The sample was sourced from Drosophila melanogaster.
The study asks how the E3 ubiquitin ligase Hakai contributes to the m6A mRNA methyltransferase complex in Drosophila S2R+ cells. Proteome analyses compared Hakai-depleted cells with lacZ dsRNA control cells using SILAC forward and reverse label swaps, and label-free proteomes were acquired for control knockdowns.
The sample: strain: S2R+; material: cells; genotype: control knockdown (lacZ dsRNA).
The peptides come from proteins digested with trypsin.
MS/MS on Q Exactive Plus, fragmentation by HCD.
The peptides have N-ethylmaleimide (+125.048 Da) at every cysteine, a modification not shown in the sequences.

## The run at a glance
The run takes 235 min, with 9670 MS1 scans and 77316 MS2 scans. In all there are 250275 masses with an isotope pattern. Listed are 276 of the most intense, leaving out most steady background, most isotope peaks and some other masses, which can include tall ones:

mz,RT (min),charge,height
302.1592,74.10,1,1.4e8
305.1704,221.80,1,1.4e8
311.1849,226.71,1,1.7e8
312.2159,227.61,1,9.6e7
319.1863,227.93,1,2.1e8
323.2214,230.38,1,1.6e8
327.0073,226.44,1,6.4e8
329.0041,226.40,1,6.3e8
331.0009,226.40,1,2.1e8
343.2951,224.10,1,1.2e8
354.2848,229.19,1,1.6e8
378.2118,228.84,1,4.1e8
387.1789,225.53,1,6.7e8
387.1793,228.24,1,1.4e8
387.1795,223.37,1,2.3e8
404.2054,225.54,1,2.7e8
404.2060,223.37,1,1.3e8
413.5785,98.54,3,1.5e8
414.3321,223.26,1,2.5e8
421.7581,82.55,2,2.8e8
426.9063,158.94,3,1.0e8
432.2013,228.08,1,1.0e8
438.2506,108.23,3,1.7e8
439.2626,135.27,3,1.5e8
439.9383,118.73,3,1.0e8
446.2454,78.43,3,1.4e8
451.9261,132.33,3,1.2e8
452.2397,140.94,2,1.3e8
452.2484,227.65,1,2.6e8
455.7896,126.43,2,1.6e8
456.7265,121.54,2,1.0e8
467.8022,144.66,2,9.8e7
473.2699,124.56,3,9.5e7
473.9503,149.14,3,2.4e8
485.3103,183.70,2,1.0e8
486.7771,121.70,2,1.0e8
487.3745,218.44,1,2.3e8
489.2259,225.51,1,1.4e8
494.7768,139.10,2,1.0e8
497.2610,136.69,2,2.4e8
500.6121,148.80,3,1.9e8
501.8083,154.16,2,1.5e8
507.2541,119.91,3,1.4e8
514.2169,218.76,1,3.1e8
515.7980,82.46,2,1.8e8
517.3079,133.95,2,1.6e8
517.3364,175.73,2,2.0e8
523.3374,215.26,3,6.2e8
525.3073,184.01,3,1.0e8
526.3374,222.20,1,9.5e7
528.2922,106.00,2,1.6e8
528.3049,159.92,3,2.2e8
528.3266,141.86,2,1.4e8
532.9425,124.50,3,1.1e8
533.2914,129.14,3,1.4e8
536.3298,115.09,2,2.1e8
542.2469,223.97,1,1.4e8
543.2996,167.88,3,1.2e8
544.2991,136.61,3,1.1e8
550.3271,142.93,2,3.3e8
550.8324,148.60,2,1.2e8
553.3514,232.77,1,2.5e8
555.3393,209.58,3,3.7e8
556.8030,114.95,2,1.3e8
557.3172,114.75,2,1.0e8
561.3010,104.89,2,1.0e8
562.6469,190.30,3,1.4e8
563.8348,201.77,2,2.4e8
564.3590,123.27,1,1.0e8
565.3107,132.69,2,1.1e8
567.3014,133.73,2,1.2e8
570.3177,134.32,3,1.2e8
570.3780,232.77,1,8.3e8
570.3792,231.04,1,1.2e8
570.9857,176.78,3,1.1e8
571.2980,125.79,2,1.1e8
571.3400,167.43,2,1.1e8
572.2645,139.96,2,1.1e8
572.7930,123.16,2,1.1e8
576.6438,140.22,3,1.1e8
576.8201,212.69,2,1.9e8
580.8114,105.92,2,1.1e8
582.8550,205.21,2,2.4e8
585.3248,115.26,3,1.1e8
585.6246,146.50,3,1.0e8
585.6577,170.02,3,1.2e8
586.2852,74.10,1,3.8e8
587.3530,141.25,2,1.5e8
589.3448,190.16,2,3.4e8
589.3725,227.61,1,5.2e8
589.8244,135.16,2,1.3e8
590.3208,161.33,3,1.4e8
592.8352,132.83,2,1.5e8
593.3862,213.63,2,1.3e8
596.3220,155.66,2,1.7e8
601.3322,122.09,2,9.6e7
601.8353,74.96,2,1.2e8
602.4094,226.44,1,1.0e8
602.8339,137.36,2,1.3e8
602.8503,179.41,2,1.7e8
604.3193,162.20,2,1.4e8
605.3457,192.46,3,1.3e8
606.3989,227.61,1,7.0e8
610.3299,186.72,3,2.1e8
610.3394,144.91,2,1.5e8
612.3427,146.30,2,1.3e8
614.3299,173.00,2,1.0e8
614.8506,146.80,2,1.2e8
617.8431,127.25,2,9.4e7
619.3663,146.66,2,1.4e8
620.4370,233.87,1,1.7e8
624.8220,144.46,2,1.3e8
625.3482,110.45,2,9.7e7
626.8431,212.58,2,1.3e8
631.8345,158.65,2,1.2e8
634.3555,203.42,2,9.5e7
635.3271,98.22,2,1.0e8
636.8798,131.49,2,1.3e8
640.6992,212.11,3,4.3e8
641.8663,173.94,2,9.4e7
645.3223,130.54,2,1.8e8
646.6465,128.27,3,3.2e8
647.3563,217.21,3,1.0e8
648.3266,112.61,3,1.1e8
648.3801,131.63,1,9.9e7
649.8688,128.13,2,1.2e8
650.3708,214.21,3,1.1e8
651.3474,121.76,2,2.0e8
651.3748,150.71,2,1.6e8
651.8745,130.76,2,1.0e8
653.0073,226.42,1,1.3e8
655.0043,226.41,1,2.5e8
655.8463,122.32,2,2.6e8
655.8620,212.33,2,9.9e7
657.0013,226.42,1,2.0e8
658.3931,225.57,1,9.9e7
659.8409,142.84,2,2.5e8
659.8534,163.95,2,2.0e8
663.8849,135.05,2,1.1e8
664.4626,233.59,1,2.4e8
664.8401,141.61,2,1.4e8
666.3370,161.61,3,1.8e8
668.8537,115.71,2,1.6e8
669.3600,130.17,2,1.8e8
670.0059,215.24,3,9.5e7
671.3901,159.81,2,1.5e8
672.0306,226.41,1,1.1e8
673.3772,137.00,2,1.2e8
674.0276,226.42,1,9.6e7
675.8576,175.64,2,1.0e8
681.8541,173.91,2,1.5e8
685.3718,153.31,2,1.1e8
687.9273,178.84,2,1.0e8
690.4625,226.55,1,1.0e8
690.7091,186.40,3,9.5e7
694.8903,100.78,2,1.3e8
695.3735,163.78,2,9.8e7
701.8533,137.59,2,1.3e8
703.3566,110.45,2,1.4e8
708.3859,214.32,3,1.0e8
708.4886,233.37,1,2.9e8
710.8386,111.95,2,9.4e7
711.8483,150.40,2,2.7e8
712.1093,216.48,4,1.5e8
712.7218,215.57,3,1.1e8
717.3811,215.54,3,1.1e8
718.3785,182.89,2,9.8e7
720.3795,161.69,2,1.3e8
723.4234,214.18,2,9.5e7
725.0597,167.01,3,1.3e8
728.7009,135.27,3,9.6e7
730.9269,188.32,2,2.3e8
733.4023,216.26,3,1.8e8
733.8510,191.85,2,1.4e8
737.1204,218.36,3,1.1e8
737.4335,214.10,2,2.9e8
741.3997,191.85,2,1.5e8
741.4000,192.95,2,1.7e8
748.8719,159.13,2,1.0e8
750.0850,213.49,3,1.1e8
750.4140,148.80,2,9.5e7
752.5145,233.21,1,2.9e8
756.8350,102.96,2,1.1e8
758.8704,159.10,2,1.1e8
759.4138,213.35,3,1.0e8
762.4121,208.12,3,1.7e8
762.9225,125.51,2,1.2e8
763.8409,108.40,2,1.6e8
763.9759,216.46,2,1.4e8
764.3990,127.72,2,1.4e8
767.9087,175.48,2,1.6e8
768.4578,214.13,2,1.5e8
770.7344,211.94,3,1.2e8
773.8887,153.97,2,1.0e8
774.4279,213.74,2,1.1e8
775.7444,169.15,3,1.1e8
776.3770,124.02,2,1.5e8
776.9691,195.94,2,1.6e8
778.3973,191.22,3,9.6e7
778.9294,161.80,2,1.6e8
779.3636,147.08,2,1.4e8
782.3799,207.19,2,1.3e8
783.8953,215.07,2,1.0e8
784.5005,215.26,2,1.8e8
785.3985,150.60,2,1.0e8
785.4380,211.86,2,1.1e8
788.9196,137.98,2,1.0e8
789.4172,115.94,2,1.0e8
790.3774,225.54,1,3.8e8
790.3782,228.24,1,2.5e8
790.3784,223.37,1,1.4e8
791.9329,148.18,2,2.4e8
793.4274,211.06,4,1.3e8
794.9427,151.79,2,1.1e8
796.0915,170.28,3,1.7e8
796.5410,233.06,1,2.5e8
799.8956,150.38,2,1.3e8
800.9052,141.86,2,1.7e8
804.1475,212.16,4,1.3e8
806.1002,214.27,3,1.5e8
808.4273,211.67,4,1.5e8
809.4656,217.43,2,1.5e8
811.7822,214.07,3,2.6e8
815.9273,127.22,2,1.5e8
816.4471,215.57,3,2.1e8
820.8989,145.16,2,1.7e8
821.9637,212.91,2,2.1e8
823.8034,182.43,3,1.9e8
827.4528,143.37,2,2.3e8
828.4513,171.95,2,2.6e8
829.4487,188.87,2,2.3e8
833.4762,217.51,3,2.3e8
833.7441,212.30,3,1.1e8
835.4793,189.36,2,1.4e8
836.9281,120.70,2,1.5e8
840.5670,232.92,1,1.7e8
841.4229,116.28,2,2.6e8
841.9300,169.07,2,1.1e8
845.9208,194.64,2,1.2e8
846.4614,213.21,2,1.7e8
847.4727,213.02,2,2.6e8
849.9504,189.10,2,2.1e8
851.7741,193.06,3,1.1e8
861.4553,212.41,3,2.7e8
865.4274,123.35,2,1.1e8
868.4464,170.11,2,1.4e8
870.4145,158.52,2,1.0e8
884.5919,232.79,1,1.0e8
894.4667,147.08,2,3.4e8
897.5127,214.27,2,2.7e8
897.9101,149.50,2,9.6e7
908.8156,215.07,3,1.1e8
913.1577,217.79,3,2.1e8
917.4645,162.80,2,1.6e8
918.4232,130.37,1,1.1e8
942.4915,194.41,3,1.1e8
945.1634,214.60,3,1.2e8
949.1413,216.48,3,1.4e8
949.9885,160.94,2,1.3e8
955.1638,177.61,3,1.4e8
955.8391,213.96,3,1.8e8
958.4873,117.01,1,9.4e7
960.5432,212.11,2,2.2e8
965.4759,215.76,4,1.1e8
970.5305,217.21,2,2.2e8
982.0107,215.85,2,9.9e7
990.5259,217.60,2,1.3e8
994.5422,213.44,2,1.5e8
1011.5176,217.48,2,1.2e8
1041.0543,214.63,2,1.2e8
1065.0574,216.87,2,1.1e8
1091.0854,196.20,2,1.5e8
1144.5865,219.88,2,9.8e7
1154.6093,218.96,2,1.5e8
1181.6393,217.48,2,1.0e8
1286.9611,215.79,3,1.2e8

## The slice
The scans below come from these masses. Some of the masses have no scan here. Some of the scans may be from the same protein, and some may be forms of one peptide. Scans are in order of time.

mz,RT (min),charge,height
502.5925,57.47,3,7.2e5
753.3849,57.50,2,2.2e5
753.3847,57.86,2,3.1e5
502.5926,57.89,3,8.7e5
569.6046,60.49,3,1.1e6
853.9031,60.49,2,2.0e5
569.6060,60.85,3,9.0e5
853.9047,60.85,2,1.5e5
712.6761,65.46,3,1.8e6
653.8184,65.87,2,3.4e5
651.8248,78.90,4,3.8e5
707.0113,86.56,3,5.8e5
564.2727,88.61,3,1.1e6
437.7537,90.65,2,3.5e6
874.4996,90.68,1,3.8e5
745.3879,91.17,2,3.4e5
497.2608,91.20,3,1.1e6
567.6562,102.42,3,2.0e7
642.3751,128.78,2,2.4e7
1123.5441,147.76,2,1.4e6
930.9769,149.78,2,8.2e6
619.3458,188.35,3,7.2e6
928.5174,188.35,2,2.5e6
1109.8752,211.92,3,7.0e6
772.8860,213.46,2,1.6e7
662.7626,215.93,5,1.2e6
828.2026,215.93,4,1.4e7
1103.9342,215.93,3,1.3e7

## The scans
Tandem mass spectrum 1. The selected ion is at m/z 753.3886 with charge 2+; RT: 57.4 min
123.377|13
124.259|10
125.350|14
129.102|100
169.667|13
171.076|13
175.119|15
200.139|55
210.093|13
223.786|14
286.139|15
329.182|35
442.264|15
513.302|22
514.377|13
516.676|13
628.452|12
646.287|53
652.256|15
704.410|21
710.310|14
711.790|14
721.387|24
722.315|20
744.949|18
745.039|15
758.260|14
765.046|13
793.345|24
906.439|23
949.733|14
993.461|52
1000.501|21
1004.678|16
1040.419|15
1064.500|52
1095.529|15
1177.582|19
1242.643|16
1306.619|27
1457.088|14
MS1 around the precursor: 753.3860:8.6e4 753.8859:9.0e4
Fragment ions: 722.315 (y6+), 793.345 (y7+), 906.439 (y8+), 993.461 (y9+), 1064.500 (y10+), 1177.582 (y11+), 1306.619 (y12+), 200.139 (b2+), 329.182 (b3+), 442.264 (b4+), 513.302 (b5+), 129.102 (y1-H2O+), 1000.501 (y10-CH4SO+), 721.387 (p-CH4SO++)
Likeliest peptide: AKEIASLANEM[Oxidation]NAK
Confidence: confident, 99%
From: Rhea, isoform B (rhea, Q9VSL8)

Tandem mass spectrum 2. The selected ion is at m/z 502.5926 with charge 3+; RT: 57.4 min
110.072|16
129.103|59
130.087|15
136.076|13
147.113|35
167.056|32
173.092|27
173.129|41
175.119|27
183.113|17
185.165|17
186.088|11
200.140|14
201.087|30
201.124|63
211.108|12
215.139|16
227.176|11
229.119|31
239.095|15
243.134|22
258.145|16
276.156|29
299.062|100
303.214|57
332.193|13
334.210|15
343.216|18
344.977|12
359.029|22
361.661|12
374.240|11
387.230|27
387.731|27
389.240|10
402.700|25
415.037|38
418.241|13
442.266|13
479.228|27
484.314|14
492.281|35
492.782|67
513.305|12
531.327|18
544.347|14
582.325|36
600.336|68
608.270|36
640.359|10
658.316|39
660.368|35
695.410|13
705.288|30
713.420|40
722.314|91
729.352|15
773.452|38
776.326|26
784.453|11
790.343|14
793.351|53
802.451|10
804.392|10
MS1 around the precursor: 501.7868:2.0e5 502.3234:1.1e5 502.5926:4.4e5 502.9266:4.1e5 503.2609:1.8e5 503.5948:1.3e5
The same neutral mass as scan 1, at another charge and at about the same time. The peaks in common include that scan's b2+, b4+, b5+, y6+ and y7+.
Fragment ions: 147.113 (y1+), 332.193 (y3+), 479.228 (y4+), 608.270 (y5+), 722.314 (y6+), 361.661 (y6++), 793.351 (y7+), 200.140 (b2+), 442.266 (b4+), 513.305 (b5+), 600.336 (b6+), 713.420 (b7+), 784.453 (b8+), 129.103 (y1-H2O+), 130.087 (y1-NH3+), 201.124 (y2-NH3+), 658.316 (y6-CH4SO+), 705.288 (y6-NH3+), 729.352 (y7-CH4SO+), 776.326 (y7-NH3+), 183.113 (b2-NH3+), 582.325 (b6-H2O+), 695.410 (b7-H2O+)
Likeliest peptide: AKEIASLANEM[Oxidation]NAK
Confidence: confident, 99%
From: Rhea, isoform B (rhea, Q9VSL8)
Probably mixed in: EVIEIDKR, charge 2, m/z 501.28; its peaks: 175.119 (y1+), 229.119 (b2+), 303.214 (y2+), 418.241 (y3+), 531.327 (y4+), 660.368 (y5+), 773.452 (y6+)

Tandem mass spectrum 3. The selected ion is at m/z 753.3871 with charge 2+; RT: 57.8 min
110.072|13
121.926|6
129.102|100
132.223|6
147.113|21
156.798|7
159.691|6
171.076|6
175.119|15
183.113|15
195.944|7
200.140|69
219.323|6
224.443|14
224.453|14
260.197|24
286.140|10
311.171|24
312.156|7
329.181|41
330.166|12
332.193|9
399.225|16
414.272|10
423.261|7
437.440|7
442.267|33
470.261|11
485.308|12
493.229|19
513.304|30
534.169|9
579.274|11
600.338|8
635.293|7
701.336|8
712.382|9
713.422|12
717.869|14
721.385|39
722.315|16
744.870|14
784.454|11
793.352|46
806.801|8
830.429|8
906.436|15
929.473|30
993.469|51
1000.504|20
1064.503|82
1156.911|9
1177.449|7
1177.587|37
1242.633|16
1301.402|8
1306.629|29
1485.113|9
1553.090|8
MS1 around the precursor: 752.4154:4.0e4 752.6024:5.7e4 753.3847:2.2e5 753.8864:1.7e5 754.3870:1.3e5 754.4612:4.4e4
The same precursor as scan 1 and at about the same time. Recurring here: scan 1's b5+, y6+, y7+, y8+, y9+, y10+, y11+ and y12+.
Fragment ions: 147.113 (y1+), 332.193 (y3+), 722.315 (y6+), 793.352 (y7+), 906.436 (y8+), 993.469 (y9+), 1064.503 (y10+), 1177.587 (y11+), 1306.629 (y12+), 717.869 (y13++), 200.140 (b2+), 329.181 (b3+), 442.267 (b4+), 513.304 (b5+), 600.338 (b6+), 713.422 (b7+), 784.454 (b8+), 129.102 (y1-H2O+), 929.473 (y9-CH4SO+), 1000.504 (y10-CH4SO+), 1242.633 (y12-CH4SO+), 183.113 (b2-NH3+), 311.171 (b3-H2O+), 312.156 (b3-NH3+), 414.272 (a4+), 485.308 (a5+), 721.385 (p-CH4SO++), 744.870 (p-NH3++)
Likeliest peptide: AKEIASLANEM[Oxidation]NAK
Confidence: confident, 99%
From: Rhea, isoform B (rhea, Q9VSL8)

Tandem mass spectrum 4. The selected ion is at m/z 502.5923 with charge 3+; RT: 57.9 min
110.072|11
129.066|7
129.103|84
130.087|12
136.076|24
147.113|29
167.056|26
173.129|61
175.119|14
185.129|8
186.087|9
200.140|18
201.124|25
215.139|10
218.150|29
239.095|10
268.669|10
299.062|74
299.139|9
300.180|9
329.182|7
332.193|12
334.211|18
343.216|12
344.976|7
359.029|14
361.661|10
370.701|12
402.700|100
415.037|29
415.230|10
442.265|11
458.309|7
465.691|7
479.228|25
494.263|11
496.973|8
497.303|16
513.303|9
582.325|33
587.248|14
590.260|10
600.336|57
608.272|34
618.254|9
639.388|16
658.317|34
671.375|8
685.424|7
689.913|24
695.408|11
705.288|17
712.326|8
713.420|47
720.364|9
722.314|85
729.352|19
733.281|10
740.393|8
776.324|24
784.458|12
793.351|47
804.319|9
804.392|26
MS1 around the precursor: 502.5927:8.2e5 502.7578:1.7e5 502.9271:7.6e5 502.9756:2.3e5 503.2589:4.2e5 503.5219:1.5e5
Same precursor as scan 2 and at about the same time. Shared peaks include that scan's b8+, y1+, y3+, y4+, y5+, y6+, y6++ and y7+.
Fragment ions: 147.113 (y1+), 218.150 (y2+), 332.193 (y3+), 479.228 (y4+), 608.272 (y5+), 722.314 (y6+), 361.661 (y6++), 793.351 (y7+), 200.140 (b2+), 329.182 (b3+), 442.265 (b4+), 513.303 (b5+), 600.336 (b6+), 713.420 (b7+), 784.458 (b8+), 129.103 (y1-H2O+), 130.087 (y1-NH3+), 201.124 (y2-NH3+), 415.230 (y4-CH4SO+), 590.260 (y5-H2O+), 658.317 (y6-CH4SO+), 705.288 (y6-NH3+), 729.352 (y7-CH4SO+), 776.324 (y7-NH3+), 582.325 (b6-H2O+), 695.408 (b7-H2O+), 685.424 (a7+), 185.129 (int(IA)), 186.087 (int(AN))
Likeliest peptide: AKEIASLANEM[Oxidation]NAK
Confidence: confident, 99%
From: Rhea, isoform B (rhea, Q9VSL8)

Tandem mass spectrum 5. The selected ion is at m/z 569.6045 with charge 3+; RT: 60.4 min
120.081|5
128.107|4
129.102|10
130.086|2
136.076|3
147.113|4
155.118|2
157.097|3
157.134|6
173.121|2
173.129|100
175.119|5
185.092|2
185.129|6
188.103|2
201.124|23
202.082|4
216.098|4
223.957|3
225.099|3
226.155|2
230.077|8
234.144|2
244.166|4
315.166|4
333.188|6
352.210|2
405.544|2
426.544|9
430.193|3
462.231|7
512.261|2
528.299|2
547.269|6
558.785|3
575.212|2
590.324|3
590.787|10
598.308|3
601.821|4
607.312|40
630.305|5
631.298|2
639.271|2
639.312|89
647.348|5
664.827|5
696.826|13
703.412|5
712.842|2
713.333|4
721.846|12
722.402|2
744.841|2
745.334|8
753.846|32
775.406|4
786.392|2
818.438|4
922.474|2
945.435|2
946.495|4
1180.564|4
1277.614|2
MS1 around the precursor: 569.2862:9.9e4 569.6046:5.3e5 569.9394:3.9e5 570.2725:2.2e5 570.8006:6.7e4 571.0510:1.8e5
Fragment ions: 175.119 (y1+), 333.188 (y3+), 462.231 (y4+), 590.324 (y5+), 703.412 (y6+), 352.210 (y6++), 818.438 (y7+), 946.495 (y8+), 547.269 (y9++), 1180.564 (y10+), 590.787 (y10++), 1277.614 (y11+), 639.312 (y11++), 696.826 (y12++), 753.846 (y13++), 201.124 (b2+), 315.166 (b3+), 430.193 (b4+), 558.785 (y10-CH4SO++), 607.312 (y11-CH4SO++), 630.305 (y11-H2O++), 664.827 (y12-CH4SO++), 721.846 (y13-CH4SO++), 744.841 (y13-H2O++), 745.334 (y13-NH3++), 173.129 (a2+), 157.097 (int(PS-CO)), 185.092 (int(PS)), 202.082 (int(ND-CO)), 230.077 (int(ND)), 575.212 (int(PSM[Oxidation]QD))
Likeliest peptide: SINDPSM[Oxidation]QDLKESAR
Confidence: confident, 99%
From: Rhea, isoform B (rhea, Q9VSL8)

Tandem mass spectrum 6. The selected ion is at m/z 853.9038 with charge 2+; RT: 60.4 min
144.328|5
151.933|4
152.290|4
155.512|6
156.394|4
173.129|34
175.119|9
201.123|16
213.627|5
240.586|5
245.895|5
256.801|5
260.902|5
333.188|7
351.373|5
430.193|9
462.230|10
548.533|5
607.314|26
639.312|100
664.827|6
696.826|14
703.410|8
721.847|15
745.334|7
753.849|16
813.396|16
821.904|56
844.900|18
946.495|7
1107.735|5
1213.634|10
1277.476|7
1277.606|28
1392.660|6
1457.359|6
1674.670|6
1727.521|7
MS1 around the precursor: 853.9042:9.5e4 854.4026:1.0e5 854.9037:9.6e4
Same neutral mass as scan 5, at another charge and at about the same time. Recurring here: that scan's y3+, y4+, y6+, y8+, y11+, y11++, y12++ and y13++.
Fragment ions: 175.119 (y1+), 333.188 (y3+), 462.230 (y4+), 703.410 (y6+), 946.495 (y8+), 1277.606 (y11+), 639.312 (y11++), 696.826 (y12++), 753.849 (y13++), 201.123 (b2+), 430.193 (b4+), 607.314 (y11-CH4SO++), 664.827 (y12-CH4SO++), 721.847 (y13-CH4SO++), 745.334 (y13-NH3++), 173.129 (a2+), 821.904 (p-CH4SO++), 844.900 (p-H2O++)
Likeliest peptide: SINDPSM[Oxidation]QDLKESAR
Confidence: confident, 99%
From: Rhea, isoform B (rhea, Q9VSL8)

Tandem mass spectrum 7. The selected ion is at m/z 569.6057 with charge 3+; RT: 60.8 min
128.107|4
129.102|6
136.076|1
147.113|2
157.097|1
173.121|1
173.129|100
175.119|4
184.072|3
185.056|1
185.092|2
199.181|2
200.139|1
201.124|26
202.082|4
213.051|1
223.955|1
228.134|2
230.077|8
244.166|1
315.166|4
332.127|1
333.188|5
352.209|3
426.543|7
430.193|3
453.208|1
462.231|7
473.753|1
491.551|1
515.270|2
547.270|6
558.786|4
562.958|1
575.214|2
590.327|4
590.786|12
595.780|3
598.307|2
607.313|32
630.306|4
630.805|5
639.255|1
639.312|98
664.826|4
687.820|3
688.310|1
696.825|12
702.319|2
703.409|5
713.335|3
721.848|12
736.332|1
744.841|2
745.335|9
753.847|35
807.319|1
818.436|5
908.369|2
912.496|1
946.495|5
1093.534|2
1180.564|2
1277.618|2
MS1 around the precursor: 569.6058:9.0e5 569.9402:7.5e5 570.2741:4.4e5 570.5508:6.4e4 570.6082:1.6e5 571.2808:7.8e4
The same neutral mass as scan 6, at another charge and at about the same time. The peaks in common include that scan's y3+, y4+, y6+, y8+, y11+, y11++, y12++ and y13++.
Fragment ions: 175.119 (y1+), 333.188 (y3+), 462.231 (y4+), 590.327 (y5+), 703.409 (y6+), 352.209 (y6++), 818.436 (y7+), 946.495 (y8+), 473.753 (y8++), 1093.534 (y9+), 547.270 (y9++), 1180.564 (y10+), 590.786 (y10++), 1277.618 (y11+), 639.312 (y11++), 696.825 (y12++), 753.847 (y13++), 201.124 (b2+), 315.166 (b3+), 430.193 (b4+), 687.820 (b12++), 515.270 (y9-CH4SO++), 558.786 (y10-CH4SO++), 607.313 (y11-CH4SO++), 630.306 (y11-H2O++), 630.805 (y11-NH3++), 664.826 (y12-CH4SO++), 688.310 (y12-NH3++), 721.848 (y13-CH4SO++), 744.841 (y13-H2O++), 745.335 (y13-NH3++), 173.129 (a2+), 157.097 (int(PS-CO)), 185.092 (int(PS)), 200.139 (int(IN-CO)), 202.082 (int(ND-CO)), 228.134 (int(IN)), 230.077 (int(ND)), 332.127 (int(PSM[Oxidation])), 575.214 (int(PSM[Oxidation]QD))
Likeliest peptide: SINDPSM[Oxidation]QDLKESAR
Confidence: confident, 99%
From: Rhea, isoform B (rhea, Q9VSL8)

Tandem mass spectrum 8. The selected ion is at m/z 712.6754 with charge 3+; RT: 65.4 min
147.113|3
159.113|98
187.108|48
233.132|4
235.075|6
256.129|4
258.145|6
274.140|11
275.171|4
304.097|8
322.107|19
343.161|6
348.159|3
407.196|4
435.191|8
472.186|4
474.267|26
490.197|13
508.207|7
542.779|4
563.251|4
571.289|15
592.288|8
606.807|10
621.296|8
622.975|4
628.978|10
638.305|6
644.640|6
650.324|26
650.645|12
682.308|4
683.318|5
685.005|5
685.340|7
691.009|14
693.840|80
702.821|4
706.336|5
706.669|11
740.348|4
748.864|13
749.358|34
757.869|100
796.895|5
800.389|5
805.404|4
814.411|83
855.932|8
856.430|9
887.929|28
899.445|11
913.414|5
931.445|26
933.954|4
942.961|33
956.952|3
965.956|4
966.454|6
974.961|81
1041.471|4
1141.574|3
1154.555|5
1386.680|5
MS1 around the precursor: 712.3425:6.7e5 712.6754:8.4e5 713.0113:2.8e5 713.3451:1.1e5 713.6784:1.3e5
Fragment ions: 147.113 (y1+), 275.171 (y2+), 474.267 (y5+), 800.389 (y8+), 542.779 (y11++), 1141.574 (y12+), 571.289 (y12++), 606.807 (y13++), 650.324 (y14++), 1386.680 (y15+), 693.840 (y15++), 757.869 (y16++), 814.411 (y17++), 887.929 (y18++), 931.445 (y19++), 974.961 (y20++), 187.108 (b2+), 274.140 (b3+), 508.207 (b5+), 621.296 (b6+), 258.145 (y2-NH3+), 748.864 (y16-H2O++), 805.404 (y17-H2O++), 855.932 (y18-CH4SO++), 899.445 (y19-CH4SO++), 942.961 (y20-CH4SO++), 965.956 (y20-H2O++), 966.454 (y20-NH3++), 256.129 (b3-H2O+), 343.161 (b4-H2O+), 490.197 (b5-H2O+), 159.113 (a2+), 691.009 (p-CH4SO+++), 706.336 (p-H2O+++), 706.669 (p-NH3+++), 235.075 (int(SM[Oxidation])), 304.097 (int(SSM[Oxidation]-H2O)), 322.107 (int(SSM[Oxidation])), 348.159 (int(SM[Oxidation]I)), 435.191 (int(SSM[Oxidation]I)), 856.430 (y18-CH4SO++ isotope)
Likeliest peptide: SVSSM[Oxidation]IQSSAGGARPNDAGAQK picked at isotope +1
Confidence: confident, 99%
From: Rhea, isoform B (rhea, Q9VSL8)

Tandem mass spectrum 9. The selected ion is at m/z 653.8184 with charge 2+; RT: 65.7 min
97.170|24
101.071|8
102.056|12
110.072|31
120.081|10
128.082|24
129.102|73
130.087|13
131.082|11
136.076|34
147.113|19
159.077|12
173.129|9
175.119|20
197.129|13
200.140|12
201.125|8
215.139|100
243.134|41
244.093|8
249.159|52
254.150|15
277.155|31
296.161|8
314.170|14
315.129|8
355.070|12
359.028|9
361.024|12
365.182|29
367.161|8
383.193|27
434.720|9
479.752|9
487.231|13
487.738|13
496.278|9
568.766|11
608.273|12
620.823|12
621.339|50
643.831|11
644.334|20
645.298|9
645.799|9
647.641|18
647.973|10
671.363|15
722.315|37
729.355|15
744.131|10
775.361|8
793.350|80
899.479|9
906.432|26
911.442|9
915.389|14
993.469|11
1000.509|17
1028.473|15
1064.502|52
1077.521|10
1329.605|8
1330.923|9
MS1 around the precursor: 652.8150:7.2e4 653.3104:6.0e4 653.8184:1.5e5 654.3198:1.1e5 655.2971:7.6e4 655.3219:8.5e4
Against scan 4, the neutral mass is about 199.13 Da lighter. Shared peaks include scan 4's y1+, y5+, y6+ and y7+. Shifted by that mass: that scan's b4+ to 243.134 (b2+ here), b5+ to 314.170 (b3+ here).
Fragment ions: 147.113 (y1+), 608.273 (y5+), 722.315 (y6+), 793.350 (y7+), 906.432 (y8+), 993.469 (y9+), 1064.502 (y10+), 243.134 (b2+), 314.170 (b3+), 129.102 (y1-H2O+), 130.087 (y1-NH3+), 200.140 (y2-H2O+), 201.125 (y2-NH3+), 729.355 (y7-CH4SO+), 1000.509 (y10-CH4SO+), 296.161 (b3-H2O+), 383.193 (b4-H2O+), 496.278 (b5-H2O+), 911.442 (b9-CH4SO+), 102.056 (a1+), 215.139 (a2+), 315.129 (int(ANE))
Likeliest peptide: EIASLANEM[Oxidation]NAK
Confidence: confident, 99%
From: Rhea, isoform B (rhea, Q9VSL8)

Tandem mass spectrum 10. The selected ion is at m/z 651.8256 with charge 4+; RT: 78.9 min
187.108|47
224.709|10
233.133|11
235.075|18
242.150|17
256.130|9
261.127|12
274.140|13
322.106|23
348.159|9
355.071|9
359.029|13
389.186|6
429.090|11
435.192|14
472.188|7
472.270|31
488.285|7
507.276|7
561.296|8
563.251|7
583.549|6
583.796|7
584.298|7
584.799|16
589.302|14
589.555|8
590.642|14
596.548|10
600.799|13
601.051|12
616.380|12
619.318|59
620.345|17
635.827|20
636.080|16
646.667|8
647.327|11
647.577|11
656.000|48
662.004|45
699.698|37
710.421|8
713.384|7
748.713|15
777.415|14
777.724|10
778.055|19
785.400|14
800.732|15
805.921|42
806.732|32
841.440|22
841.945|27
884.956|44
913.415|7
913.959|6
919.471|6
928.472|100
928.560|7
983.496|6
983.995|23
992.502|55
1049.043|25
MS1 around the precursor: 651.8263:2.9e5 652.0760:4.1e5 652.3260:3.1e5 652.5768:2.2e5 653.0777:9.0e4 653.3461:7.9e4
Fragment ions: 488.285 (y4+), 616.380 (y5+), 472.270 (y9++), 713.384 (y13++), 777.415 (y15++), 805.921 (y16++), 841.440 (y17++), 561.296 (y17+++), 884.956 (y18++), 928.472 (y19++), 619.318 (y19+++), 992.502 (y20++), 662.004 (y20+++), 1049.043 (y21++), 699.698 (y21+++), 748.713 (y22+++), 777.724 (y23+++), 806.732 (y24+++), 187.108 (b2+), 274.140 (b3+), 919.471 (y19-H2O++), 983.496 (y20-H2O++), 983.995 (y20-NH3++), 256.130 (b3-H2O+), 635.827 (p-CH4SO++++), 647.327 (p-H2O++++), 233.133 (int(M[Oxidation]I-CO)), 235.075 (int(SM[Oxidation])), 242.150 (int(IQ)), 261.127 (int(M[Oxidation]I)), 322.106 (int(SSM[Oxidation])), 348.159 (int(SM[Oxidation]I)), 389.186 (int(M[Oxidation]IQ)), 435.192 (int(SSM[Oxidation]I)), 636.080 (p-CH4SO++++ isotope), 647.577 (p-H2O++++ isotope), 778.055 (y23+++ isotope), 841.945 (y17++ isotope)
Likeliest peptide: SVSSM[Oxidation]IQSSAGGARPNDAGAQKEIAR
Confidence: confident, 99%
From: Rhea, isoform B (rhea, Q9VSL8)

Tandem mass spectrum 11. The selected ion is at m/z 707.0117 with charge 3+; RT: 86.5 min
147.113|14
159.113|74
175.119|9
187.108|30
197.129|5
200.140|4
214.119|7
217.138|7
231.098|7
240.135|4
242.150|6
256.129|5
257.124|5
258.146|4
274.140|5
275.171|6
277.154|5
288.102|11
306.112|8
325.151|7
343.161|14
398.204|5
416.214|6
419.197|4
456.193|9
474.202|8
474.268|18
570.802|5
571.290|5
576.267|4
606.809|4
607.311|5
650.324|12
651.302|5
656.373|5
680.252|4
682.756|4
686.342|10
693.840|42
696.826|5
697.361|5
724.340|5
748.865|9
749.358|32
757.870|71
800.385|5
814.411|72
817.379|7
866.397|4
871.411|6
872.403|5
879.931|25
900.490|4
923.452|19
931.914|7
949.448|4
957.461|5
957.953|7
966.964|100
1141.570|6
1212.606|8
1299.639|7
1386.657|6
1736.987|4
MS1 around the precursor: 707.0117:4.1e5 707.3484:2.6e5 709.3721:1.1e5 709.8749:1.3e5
Fragment ions: 147.113 (y1+), 275.171 (y2+), 474.268 (y5+), 800.385 (y8+), 1141.570 (y12+), 571.290 (y12++), 1212.606 (y13+), 606.809 (y13++), 1299.639 (y14+), 650.324 (y14++), 693.840 (y15++), 757.870 (y16++), 814.411 (y17++), 879.931 (y18++), 923.452 (y19++), 966.964 (y20++), 187.108 (b2+), 274.140 (b3+), 258.146 (y2-NH3+), 748.865 (y16-H2O++), 749.358 (y16-NH3++), 871.411 (y18-NH3++), 957.953 (y20-H2O++), 256.129 (b3-H2O+), 343.161 (b4-H2O+), 474.202 (b5-H2O+), 159.113 (a2+), 242.150 (int(IQ)), 257.124 (int(GAQ)), 288.102 (int(SSM-H2O)), 306.112 (int(SSM)), 416.214 (int(IQSS)), 419.197 (int(SSMI)), 607.311 (y13++ isotope)
Likeliest peptide: SVSSMIQSSAGGARPNDAGAQK
Confidence: confident, 99%
From: Rhea, isoform B (rhea, Q9VSL8)

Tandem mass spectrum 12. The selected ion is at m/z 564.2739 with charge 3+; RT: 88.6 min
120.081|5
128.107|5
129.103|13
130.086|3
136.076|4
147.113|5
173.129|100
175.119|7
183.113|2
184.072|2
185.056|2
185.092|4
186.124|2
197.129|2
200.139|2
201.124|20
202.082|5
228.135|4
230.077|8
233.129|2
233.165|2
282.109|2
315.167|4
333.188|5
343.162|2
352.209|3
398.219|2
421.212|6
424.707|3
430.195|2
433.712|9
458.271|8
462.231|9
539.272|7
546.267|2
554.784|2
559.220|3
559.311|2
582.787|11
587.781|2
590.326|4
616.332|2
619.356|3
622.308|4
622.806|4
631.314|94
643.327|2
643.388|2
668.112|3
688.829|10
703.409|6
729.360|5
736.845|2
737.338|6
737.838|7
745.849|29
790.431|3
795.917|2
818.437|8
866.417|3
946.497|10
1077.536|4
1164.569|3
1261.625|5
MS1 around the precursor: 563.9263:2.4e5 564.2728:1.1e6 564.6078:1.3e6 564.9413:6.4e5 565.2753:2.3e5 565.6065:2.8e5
Relative to scan 5, the neutral mass is about 15.99 Da lighter. The peaks in common include that scan's y1+, y3+, y4+, y5+, y6+, y6++, y7+ and y8+. Shifted by that mass, divided by the ion's charge: that scan's y9++ to 539.272, y10+ to 1164.569, y10++ to 582.787, y11+ to 1261.625, y11++ to 631.314.
Fragment ions: 175.119 (y1+), 333.188 (y3+), 462.231 (y4+), 590.326 (y5+), 703.409 (y6+), 352.209 (y6++), 818.437 (y7+), 946.497 (y8+), 1077.536 (y9+), 539.272 (y9++), 1164.569 (y10+), 582.787 (y10++), 1261.625 (y11+), 631.314 (y11++), 688.829 (y12++), 745.849 (y13++), 201.124 (b2+), 315.167 (b3+), 430.195 (b4+), 622.308 (y11-H2O++), 622.806 (y11-NH3++), 736.845 (y13-H2O++), 737.338 (y13-NH3++), 183.113 (b2-H2O+), 173.129 (a2+), 185.092 (int(PS)), 200.139 (int(IN-CO)), 202.082 (int(ND-CO)), 228.135 (int(IN)), 230.077 (int(ND)), 343.162 (int(IND)), 559.220 (int(PSMQD)), 737.838 (y13-NH3++ isotope)
Likeliest peptide: SINDPSMQDLKESAR
Confidence: confident, 99%
From: Rhea, isoform B (rhea, Q9VSL8)

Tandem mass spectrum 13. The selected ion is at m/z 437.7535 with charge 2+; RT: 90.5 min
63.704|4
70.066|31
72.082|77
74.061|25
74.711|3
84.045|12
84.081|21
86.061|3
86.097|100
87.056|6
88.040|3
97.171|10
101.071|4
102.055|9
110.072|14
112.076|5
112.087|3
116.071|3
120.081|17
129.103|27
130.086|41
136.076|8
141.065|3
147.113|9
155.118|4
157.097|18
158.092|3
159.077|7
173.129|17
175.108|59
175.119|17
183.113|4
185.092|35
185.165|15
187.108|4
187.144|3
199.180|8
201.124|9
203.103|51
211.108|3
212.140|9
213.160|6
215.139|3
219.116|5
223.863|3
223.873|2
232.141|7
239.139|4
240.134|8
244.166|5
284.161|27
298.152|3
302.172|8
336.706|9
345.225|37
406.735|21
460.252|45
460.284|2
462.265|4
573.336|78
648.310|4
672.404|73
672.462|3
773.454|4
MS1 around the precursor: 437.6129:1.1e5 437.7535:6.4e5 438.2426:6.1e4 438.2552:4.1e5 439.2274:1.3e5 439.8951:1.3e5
Fragment ions: 175.119 (y1+), 232.141 (y2+), 345.225 (y3+), 460.252 (y4+), 573.336 (y5+), 672.404 (y6+), 336.706 (y6++), 773.454 (y7+), 203.103 (b2+), 302.172 (b3+), 158.092 (y1-NH3+), 185.092 (b2-H2O+), 284.161 (b3-H2O+), 74.061 (a1+), 175.108 (a2+), 173.129 (int(TV-CO)), 183.113 (int(TV-H2O)), 185.165 (int(VI-CO)), 201.124 (int(TV)), 213.160 (int(VI)), 72.082 (imm(V)), 86.097 (imm(L/I)), 88.040 (imm(D)), 112.087 (imm(R-NH3))
Likeliest peptide: TTVIDLGR
Confidence: confident, 99%
From: Rhea, isoform B (rhea, Q9VSL8)

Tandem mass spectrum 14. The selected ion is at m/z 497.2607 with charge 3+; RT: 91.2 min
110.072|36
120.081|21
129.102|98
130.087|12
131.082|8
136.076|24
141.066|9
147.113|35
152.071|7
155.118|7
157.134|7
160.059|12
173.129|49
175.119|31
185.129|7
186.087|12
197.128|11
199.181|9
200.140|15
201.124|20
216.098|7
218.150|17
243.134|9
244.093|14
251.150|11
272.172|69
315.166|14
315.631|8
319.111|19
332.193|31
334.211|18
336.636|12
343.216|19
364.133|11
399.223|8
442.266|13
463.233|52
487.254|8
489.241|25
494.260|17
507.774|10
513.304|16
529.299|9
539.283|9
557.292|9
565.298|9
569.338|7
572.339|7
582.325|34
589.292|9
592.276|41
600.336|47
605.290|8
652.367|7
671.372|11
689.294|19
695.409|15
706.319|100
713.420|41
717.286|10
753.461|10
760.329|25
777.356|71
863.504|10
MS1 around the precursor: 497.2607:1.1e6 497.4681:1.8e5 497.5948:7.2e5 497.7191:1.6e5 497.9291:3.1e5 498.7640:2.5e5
Against scan 4, the neutral mass is about 15.99 Da lighter. Recurring here: that scan's b2+, b4+, b5+, b6+, b7+, y1+, y2+ and y3+. Shifted by that mass: that scan's y4+ to 463.233, y5+ to 592.276, y6+ to 706.319, y7+ to 777.356.
Fragment ions: 147.113 (y1+), 218.150 (y2+), 332.193 (y3+), 463.233 (y4+), 592.276 (y5+), 706.319 (y6+), 777.356 (y7+), 489.241 (y9++), 200.140 (b2+), 442.266 (b4+), 513.304 (b5+), 600.336 (b6+), 713.420 (b7+), 129.102 (y1-H2O+), 130.087 (y1-NH3+), 201.124 (y2-NH3+), 315.166 (y3-NH3+), 689.294 (y6-NH3+), 760.329 (y7-NH3+), 582.325 (b6-H2O+), 695.409 (b7-H2O+), 572.339 (a6+), 157.134 (int(IA-CO)), 185.129 (int(IA)), 186.087 (int(AN)), 216.098 (int(NE-CO)), 243.134 (int(EI)), 244.093 (int(NE))
Likeliest peptide: AKEIASLANEMNAK
Confidence: confident, 99%
From: Rhea, isoform B (rhea, Q9VSL8)

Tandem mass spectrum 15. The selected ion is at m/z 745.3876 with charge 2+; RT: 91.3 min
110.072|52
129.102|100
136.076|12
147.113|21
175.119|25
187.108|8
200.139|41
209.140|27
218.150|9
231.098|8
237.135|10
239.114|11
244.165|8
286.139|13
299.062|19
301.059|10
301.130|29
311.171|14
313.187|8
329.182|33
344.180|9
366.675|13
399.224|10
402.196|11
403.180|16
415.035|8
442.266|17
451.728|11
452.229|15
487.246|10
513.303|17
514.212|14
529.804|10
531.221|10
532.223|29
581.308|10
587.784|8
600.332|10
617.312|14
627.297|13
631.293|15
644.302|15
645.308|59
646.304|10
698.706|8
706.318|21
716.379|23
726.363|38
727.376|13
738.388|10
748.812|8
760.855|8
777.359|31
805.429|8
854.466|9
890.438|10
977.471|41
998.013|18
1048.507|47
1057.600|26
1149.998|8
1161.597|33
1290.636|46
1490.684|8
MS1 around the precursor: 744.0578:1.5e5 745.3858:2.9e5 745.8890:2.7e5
The same neutral mass as scan 14, at another charge and at about the same time. The peaks in common include that scan's b2+, b4+, b5+, b6+, y1+, y2+, y6+ and y7+.
Fragment ions: 147.113 (y1+), 218.150 (y2+), 706.318 (y6+), 777.359 (y7+), 890.438 (y8+), 977.471 (y9+), 1048.507 (y10+), 1161.597 (y11+), 1290.636 (y12+), 200.139 (b2+), 329.182 (b3+), 442.266 (b4+), 513.303 (b5+), 600.332 (b6+), 129.102 (y1-H2O+), 311.171 (b3-H2O+)
Likeliest peptide: AKEIASLANEMNAK
Confidence: confident, 99%
From: Rhea, isoform B (rhea, Q9VSL8)

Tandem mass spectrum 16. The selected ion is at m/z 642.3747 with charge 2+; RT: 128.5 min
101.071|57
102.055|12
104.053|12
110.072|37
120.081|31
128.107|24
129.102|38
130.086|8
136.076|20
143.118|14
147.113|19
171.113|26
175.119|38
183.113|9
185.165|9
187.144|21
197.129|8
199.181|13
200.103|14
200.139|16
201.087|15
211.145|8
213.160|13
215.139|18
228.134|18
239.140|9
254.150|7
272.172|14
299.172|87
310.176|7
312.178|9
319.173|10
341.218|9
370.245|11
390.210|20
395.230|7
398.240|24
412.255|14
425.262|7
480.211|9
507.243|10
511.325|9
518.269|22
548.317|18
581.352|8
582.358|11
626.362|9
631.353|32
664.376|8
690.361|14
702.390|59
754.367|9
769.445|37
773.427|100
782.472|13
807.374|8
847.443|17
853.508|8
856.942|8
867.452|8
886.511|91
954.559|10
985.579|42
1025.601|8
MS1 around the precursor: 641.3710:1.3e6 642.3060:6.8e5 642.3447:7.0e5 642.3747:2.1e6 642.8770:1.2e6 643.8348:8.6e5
Fragment ions: 175.119 (y1+), 319.173 (y3+), 390.210 (y4+), 518.269 (y5+), 631.353 (y6+), 702.390 (y7+), 773.427 (y8+), 886.511 (y9+), 985.579 (y10+), 171.113 (b2+), 299.172 (b3+), 398.240 (b4+), 511.325 (b5+), 582.358 (b6+), 548.317 (y11-H2O++), 143.118 (a2+), 370.245 (a4+), 185.165 (int(VL-CO)), 200.103 (int(AQ)), 200.139 (int(QV-CO)), 213.160 (int(VL)), 228.134 (int(QV)), 341.218 (int(QVL)), 412.255 (int(AQVL)), 101.071 (imm(Q))
Likeliest peptide: VAQVLAALQAGSR
Confidence: confident, 99%
From: Rhea, isoform B (rhea, Q9VSL8)

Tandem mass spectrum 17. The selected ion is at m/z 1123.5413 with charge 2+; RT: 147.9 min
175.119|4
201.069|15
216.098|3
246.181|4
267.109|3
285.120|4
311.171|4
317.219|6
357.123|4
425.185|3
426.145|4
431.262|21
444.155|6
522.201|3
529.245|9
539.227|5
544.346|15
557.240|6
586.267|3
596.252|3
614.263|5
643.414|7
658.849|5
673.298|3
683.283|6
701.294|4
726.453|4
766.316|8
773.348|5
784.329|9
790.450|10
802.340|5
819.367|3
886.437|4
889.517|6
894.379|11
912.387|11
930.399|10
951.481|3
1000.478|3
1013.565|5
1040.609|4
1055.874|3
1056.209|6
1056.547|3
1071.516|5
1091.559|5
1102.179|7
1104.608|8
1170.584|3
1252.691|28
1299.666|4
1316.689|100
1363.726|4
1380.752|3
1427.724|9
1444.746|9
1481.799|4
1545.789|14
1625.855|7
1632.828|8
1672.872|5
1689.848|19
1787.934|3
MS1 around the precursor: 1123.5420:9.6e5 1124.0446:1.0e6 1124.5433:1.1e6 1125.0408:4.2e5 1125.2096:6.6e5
Fragment ions: 246.181 (y2+), 317.219 (y3+), 431.262 (y4+), 544.346 (y5+), 643.414 (y6+), 790.450 (y7+), 889.517 (y8+), 1104.608 (y10+), 1316.689 (y12+), 658.849 (y12++), 1444.746 (y13+), 1545.789 (y14+), 1632.828 (y15+), 1689.848 (y16+), 357.123 (b3+), 444.155 (b4+), 557.240 (b5+), 614.263 (b6+), 701.294 (b7+), 802.340 (b8+), 930.399 (b9+), 726.453 (y7-CH4SO+), 1040.609 (y10-CH4SO+), 1252.691 (y12-CH4SO+), 1299.666 (y12-NH3+), 1380.752 (y13-CH4SO+), 1427.724 (y13-NH3+), 1481.799 (y14-CH4SO+), 1625.855 (y16-CH4SO+), 426.145 (b4-H2O+), 539.227 (b5-H2O+), 596.252 (b6-H2O+), 683.283 (b7-H2O+), 784.329 (b8-H2O+), 912.387 (b9-H2O+), 529.245 (a5+), 586.267 (a6+), 673.298 (a7+), 216.098 (int(SQ))
Likeliest peptide: GACSLGSTQPDSQVM[Oxidation]VINAVK
Confidence: confident, 99%
From: Rhea, isoform B (rhea, Q9VSL8)

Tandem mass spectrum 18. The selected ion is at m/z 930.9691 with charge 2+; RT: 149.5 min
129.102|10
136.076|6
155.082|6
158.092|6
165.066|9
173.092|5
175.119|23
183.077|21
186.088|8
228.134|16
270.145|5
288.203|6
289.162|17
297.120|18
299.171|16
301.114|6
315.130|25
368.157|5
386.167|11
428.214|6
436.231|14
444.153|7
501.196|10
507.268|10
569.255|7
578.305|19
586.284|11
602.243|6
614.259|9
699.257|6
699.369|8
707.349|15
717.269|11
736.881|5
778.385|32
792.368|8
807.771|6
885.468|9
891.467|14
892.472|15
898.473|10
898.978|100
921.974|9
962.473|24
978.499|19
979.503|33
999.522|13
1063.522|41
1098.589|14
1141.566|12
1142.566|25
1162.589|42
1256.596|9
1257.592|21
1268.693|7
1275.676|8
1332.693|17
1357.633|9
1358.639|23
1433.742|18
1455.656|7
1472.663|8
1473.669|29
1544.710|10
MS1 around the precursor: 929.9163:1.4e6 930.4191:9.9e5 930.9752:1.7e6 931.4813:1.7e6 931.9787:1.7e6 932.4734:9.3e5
Fragment ions: 175.119 (y1+), 289.162 (y2+), 792.368 (y6+), 962.473 (y8+), 1063.522 (y9+), 1162.589 (y10+), 1275.676 (y11+), 1332.693 (y12+), 1433.742 (y13+), 228.134 (b2+), 299.171 (b3+), 428.214 (b4+), 586.284 (b6+), 699.369 (b7+), 158.092 (y1-NH3+), 898.473 (y8-CH4SO+), 999.522 (y9-CH4SO+), 1098.589 (y10-CH4SO+), 1268.693 (y12-CH4SO+), 569.255 (b6-NH3+), 898.978 (p-CH4SO++), 921.974 (p-H2O++), 297.120 (int(NAE-H2O)), 315.130 (int(NAE))
Likeliest peptide: INAETGIVTGLM[Oxidation]EQVNR
Confidence: probable, 90%
From: Rhea, isoform B (rhea, Q9VSL8)

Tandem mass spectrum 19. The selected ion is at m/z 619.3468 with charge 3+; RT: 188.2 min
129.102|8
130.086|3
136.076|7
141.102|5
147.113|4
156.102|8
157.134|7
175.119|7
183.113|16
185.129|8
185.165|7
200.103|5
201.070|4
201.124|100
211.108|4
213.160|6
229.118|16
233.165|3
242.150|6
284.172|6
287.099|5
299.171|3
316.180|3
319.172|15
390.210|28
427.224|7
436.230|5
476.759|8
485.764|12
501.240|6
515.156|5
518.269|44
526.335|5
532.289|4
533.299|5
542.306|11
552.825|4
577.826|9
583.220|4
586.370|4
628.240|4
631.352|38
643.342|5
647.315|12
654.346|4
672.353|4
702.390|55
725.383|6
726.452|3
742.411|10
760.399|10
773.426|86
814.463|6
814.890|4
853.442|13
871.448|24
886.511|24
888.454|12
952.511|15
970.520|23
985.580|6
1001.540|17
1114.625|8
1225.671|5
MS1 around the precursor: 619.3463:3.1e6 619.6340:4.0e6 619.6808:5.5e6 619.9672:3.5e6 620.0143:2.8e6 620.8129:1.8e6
Compared with scan 16, this peptide measures about 572.28 Da heavier. Shared peaks include that scan's y3+, y4+, y5+, y6+, y7+, y8+, y9+ and y10+. Moved by the same mass: that scan's b3+ to 871.448 (b8+ here), b4+ to 970.520 (b9+ here).
Fragment ions: 175.119 (y1+), 319.172 (y3+), 390.210 (y4+), 518.269 (y5+), 631.352 (y6+), 316.180 (y6++), 702.390 (y7+), 773.426 (y8+), 886.511 (y9+), 985.580 (y10+), 814.463 (y16++), 229.118 (b2+), 672.353 (b6+), 871.448 (b8+), 436.230 (b8++), 970.520 (b9+), 485.764 (b9++), 542.306 (b10++), 577.826 (b11++), 1225.671 (b12+), 501.240 (y5-NH3+), 211.108 (b2-H2O+), 654.346 (b6-H2O+), 725.383 (b7-H2O+), 853.442 (b8-H2O+), 427.224 (b8-H2O++), 952.511 (b9-H2O+), 476.759 (b9-H2O++), 533.299 (b10-H2O++), 201.124 (a2+), 157.134 (int(LA-CO)), 185.129 (int(LA)), 185.165 (int(VL-CO)), 200.103 (int(AQ)), 213.160 (int(VL)), 242.150 (int(LQ)), 299.171 (int(VAQ))
Likeliest peptide: EVSEKVAQVLAALQAGSR
Confidence: confident, 99%
From: Rhea, isoform B (rhea, Q9VSL8)
Probably mixed in: DIDGNCLLQIDTFHK, charge 3, m/z 619.63; its peaks: 147.113 (y1+), 284.172 (y2+), 532.289 (y4+), 647.315 (y5+), 760.399 (y6+), 888.454 (y7+), 1001.540 (y8+), 1114.625 (y9+)

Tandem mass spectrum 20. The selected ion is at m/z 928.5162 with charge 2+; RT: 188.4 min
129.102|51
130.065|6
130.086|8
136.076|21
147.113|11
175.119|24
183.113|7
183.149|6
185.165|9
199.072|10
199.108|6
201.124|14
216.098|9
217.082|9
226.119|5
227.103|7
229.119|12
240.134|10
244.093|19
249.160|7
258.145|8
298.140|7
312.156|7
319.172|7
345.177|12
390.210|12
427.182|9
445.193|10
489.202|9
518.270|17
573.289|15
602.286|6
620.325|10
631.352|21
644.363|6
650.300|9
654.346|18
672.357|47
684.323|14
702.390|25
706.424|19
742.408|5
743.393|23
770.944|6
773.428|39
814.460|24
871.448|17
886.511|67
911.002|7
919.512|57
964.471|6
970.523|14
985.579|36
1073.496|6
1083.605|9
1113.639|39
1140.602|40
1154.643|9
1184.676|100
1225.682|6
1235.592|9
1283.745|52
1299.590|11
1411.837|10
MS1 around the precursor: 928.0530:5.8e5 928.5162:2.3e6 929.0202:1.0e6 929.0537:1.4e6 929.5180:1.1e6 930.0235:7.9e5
The same neutral mass as scan 19, in a different charge state and at about the same time. The peaks in common include that scan's y4+, y5+, y6+, y7+, y8+, y9+, y10+ and y16++.
Fragment ions: 175.119 (y1+), 319.172 (y3+), 390.210 (y4+), 518.270 (y5+), 631.352 (y6+), 702.390 (y7+), 773.428 (y8+), 886.511 (y9+), 985.579 (y10+), 1113.639 (y11+), 1184.676 (y12+), 1283.745 (y13+), 1411.837 (y14+), 706.424 (y14++), 770.944 (y15++), 814.460 (y16++), 229.119 (b2+), 445.193 (b4+), 573.289 (b5+), 672.357 (b6+), 743.393 (b7+), 871.448 (b8+), 970.523 (b9+), 1083.605 (b10+), 1154.643 (b11+), 1225.682 (b12+), 298.140 (b3-H2O+), 427.182 (b4-H2O+), 654.346 (b6-H2O+), 201.124 (a2+), 644.363 (a6+), 919.512 (p-H2O++), 199.072 (int(SE-H2O)), 216.098 (int(AGS)), 217.082 (int(SE)), 240.134 (int(EK-H2O)), 258.145 (int(EK)), 345.177 (int(SEK))
Likeliest peptide: EVSEKVAQVLAALQAGSR
Confidence: confident, 99%
From: Rhea, isoform B (rhea, Q9VSL8)

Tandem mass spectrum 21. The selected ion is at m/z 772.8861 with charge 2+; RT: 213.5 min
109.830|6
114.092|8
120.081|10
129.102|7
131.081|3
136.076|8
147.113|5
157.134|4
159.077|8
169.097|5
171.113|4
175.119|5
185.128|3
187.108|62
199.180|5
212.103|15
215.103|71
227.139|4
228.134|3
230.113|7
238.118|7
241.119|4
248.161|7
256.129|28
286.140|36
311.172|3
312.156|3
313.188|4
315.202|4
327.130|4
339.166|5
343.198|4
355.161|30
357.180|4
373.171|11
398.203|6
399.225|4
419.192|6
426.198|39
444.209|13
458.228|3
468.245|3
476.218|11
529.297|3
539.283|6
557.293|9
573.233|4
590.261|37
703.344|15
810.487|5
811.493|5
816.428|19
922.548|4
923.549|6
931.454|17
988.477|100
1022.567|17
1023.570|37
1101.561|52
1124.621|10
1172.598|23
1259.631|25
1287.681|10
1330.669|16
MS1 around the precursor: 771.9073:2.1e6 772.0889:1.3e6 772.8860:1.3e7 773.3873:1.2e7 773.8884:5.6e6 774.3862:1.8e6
Fragment ions: 147.113 (y1+), 248.161 (y2+), 476.218 (y3+), 590.261 (y4+), 703.344 (y5+), 816.428 (y6+), 931.454 (y7+), 988.477 (y8+), 1101.561 (y9+), 1172.598 (y10+), 1259.631 (y11+), 1330.669 (y12+), 215.103 (b2+), 286.140 (b3+), 373.171 (b4+), 444.209 (b5+), 557.293 (b6+), 129.102 (y1-H2O+), 573.233 (y4-NH3+), 355.161 (b4-H2O+), 426.198 (b5-H2O+), 539.283 (b6-H2O+), 187.108 (a2+), 529.297 (a6+), 131.081 (int(AS-CO)), 157.134 (int(AL-CO)), 159.077 (int(AS)), 171.113 (int(VA)), 185.128 (int(AL)), 212.103 (int(ASA-H2O)), 228.134 (int(IN)), 230.113 (int(ASA)), 343.198 (int(ASAL)), 357.180 (int(ALGD)), 399.225 (int(LGDL))
Likeliest peptide: DVASALGDLINCTK
Confidence: confident, 99%
From: Rhea, isoform B (rhea, Q9VSL8)

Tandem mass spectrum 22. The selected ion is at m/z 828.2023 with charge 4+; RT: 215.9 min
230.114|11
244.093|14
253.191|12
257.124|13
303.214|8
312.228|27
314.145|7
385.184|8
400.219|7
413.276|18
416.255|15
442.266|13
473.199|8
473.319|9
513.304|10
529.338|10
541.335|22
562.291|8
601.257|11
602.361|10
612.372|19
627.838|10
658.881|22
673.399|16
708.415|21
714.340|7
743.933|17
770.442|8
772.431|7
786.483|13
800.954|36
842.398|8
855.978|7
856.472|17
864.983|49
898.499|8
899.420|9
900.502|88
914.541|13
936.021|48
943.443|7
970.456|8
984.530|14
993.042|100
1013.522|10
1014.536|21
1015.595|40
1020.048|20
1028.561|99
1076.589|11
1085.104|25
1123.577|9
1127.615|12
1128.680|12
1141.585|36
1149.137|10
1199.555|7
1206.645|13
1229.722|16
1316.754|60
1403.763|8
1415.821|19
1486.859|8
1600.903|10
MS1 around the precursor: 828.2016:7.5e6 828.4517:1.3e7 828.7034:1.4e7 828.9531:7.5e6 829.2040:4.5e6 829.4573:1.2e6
Fragment ions: 303.214 (y2+), 473.319 (y4+), 602.361 (y5+), 673.399 (y6+), 786.483 (y7+), 914.541 (y8+), 1015.595 (y9+), 1128.680 (y10+), 1229.722 (y11+), 1316.754 (y12+), 658.881 (y12++), 1415.821 (y13+), 708.415 (y13++), 1486.859 (y14+), 743.933 (y14++), 1600.903 (y15+), 800.954 (y15++), 864.983 (y16++), 900.502 (y17++), 936.021 (y18++), 993.042 (y19++), 1028.561 (y20++), 1085.104 (y21++), 1149.137 (y22++), 1206.645 (y23++), 312.228 (b3+), 413.276 (b4+), 541.335 (b6+), 612.372 (b7+), 770.442 (b9+), 898.499 (b10+), 1013.522 (b11+), 1141.585 (b12+), 855.978 (y16-H2O++), 856.472 (y16-NH3++), 984.530 (y19-NH3++), 1020.048 (y20-NH3++), 1076.589 (y21-NH3++), 1123.577 (b12-H2O+), 230.114 (int(TQ)), 244.093 (int(QD)), 257.124 (int(ANA)), 314.145 (int(AQN)), 385.184 (int(NAAQ)), 473.199 (int(TQDQ))
Likeliest peptide: VLVTGAAGTQDQLANAAQNAVSTITQLAEAVKR
Confidence: confident, 99%
From: Rhea, isoform B (rhea, Q9VSL8)

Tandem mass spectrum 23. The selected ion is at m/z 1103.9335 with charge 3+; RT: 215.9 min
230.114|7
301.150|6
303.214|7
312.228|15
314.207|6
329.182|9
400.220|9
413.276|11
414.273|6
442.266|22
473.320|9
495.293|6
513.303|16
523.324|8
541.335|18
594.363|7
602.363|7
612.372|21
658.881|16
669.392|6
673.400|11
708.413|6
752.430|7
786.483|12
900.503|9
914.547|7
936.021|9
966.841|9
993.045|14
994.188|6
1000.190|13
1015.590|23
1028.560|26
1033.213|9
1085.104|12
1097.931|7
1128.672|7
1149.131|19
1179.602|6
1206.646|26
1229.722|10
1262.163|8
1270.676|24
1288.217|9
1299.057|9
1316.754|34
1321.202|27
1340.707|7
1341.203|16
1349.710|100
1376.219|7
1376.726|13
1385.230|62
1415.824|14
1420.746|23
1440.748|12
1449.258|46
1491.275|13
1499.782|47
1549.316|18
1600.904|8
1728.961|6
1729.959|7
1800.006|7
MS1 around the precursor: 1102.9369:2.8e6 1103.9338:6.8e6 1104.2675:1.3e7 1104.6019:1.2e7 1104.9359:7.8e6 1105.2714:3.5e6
Same neutral mass as scan 22, in a different charge state and at about the same time. The peaks in common include that scan's y15+, y17++, y18++, y19++, y20++, y21++, y22++ and y23++.
Fragment ions: 303.214 (y2+), 473.320 (y4+), 602.363 (y5+), 673.400 (y6+), 786.483 (y7+), 914.547 (y8+), 1015.590 (y9+), 1128.672 (y10+), 1229.722 (y11+), 1316.754 (y12+), 658.881 (y12++), 1415.824 (y13+), 708.413 (y13++), 1600.904 (y15+), 1728.961 (y16+), 1800.006 (y17+), 900.503 (y17++), 936.021 (y18++), 993.045 (y19++), 1028.560 (y20++), 1085.104 (y21++), 1149.131 (y22++), 1206.646 (y23++), 1270.676 (y24++), 1321.202 (y25++), 1349.710 (y26++), 1385.230 (y27++), 1420.746 (y28++), 1449.258 (y29++), 1499.782 (y30++), 1000.190 (y30+++), 1549.316 (y31++), 1033.213 (y31+++), 312.228 (b3+), 413.276 (b4+), 541.335 (b6+), 612.372 (b7+), 669.392 (b8+), 1262.163 (y24-NH3++), 1340.707 (y26-H2O++), 1341.203 (y26-NH3++), 1376.219 (y27-H2O++), 1376.726 (y27-NH3++), 1440.748 (y29-NH3++), 1491.275 (y30-NH3++), 523.324 (b6-H2O+), 594.363 (b7-H2O+), 752.430 (b9-H2O+), 1097.931 (p-H2O+++), 230.114 (int(TQ)), 301.150 (int(TGAA)), 314.207 (int(LVT)), 329.182 (int(VTGA)), 1729.959 (y16+ isotope)
Likeliest peptide: VLVTGAAGTQDQLANAAQNAVSTITQLAEAVKR
Confidence: confident, 99%
From: Rhea, isoform B (rhea, Q9VSL8)

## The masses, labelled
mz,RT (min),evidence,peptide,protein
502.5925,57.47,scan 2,AKEIASLANEM[Oxidation]NAK,rhea
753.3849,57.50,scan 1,AKEIASLANEM[Oxidation]NAK,rhea
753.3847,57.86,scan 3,AKEIASLANEM[Oxidation]NAK,rhea
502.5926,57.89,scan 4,AKEIASLANEM[Oxidation]NAK,rhea
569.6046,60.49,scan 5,SINDPSM[Oxidation]QDLKESAR,rhea
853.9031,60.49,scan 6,SINDPSM[Oxidation]QDLKESAR,rhea
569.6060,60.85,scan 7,SINDPSM[Oxidation]QDLKESAR,rhea
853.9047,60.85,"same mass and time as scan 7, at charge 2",SINDPSM[Oxidation]QDLKESAR,rhea
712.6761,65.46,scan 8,SVSSM[Oxidation]IQSSAGGARPNDAGAQK picked at isotope +1,rhea
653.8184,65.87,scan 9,EIASLANEM[Oxidation]NAK,rhea
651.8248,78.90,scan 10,SVSSM[Oxidation]IQSSAGGARPNDAGAQKEIAR,rhea
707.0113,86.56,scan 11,SVSSMIQSSAGGARPNDAGAQK,rhea
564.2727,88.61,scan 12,SINDPSMQDLKESAR,rhea
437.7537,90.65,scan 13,TTVIDLGR,rhea
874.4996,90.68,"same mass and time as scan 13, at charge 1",TTVIDLGR,rhea
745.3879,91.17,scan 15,AKEIASLANEMNAK,rhea
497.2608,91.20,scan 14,AKEIASLANEMNAK,rhea
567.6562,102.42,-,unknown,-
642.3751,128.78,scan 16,VAQVLAALQAGSR,rhea
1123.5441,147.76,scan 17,GACSLGSTQPDSQVM[Oxidation]VINAVK,rhea
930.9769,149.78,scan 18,INAETGIVTGLM[Oxidation]EQVNR,rhea
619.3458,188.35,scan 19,EVSEKVAQVLAALQAGSR,rhea
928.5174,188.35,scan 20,EVSEKVAQVLAALQAGSR,rhea
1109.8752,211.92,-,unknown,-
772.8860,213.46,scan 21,DVASALGDLINCTK,rhea
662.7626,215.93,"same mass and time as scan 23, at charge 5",VLVTGAAGTQDQLANAAQNAVSTITQLAEAVKR,rhea
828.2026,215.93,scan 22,VLVTGAAGTQDQLANAAQNAVSTITQLAEAVKR,rhea
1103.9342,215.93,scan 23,VLVTGAAGTQDQLANAAQNAVSTITQLAEAVKR,rhea

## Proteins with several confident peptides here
- Scans 1, 2, 3, 4, 5, 6, 7, 8, 9, 10, 11, 12, 13, 14, 15, 16, 17, 18, 19, 20, 21, 22 and 23: 12 peptides of Rhea, isoform B (rhea, Q9VSL8). These scans cover residues 1823-1839, 1871-1884, 1928-1961, 1965-1982, 2041-2108 and 2114-2128 of its 2836 residues.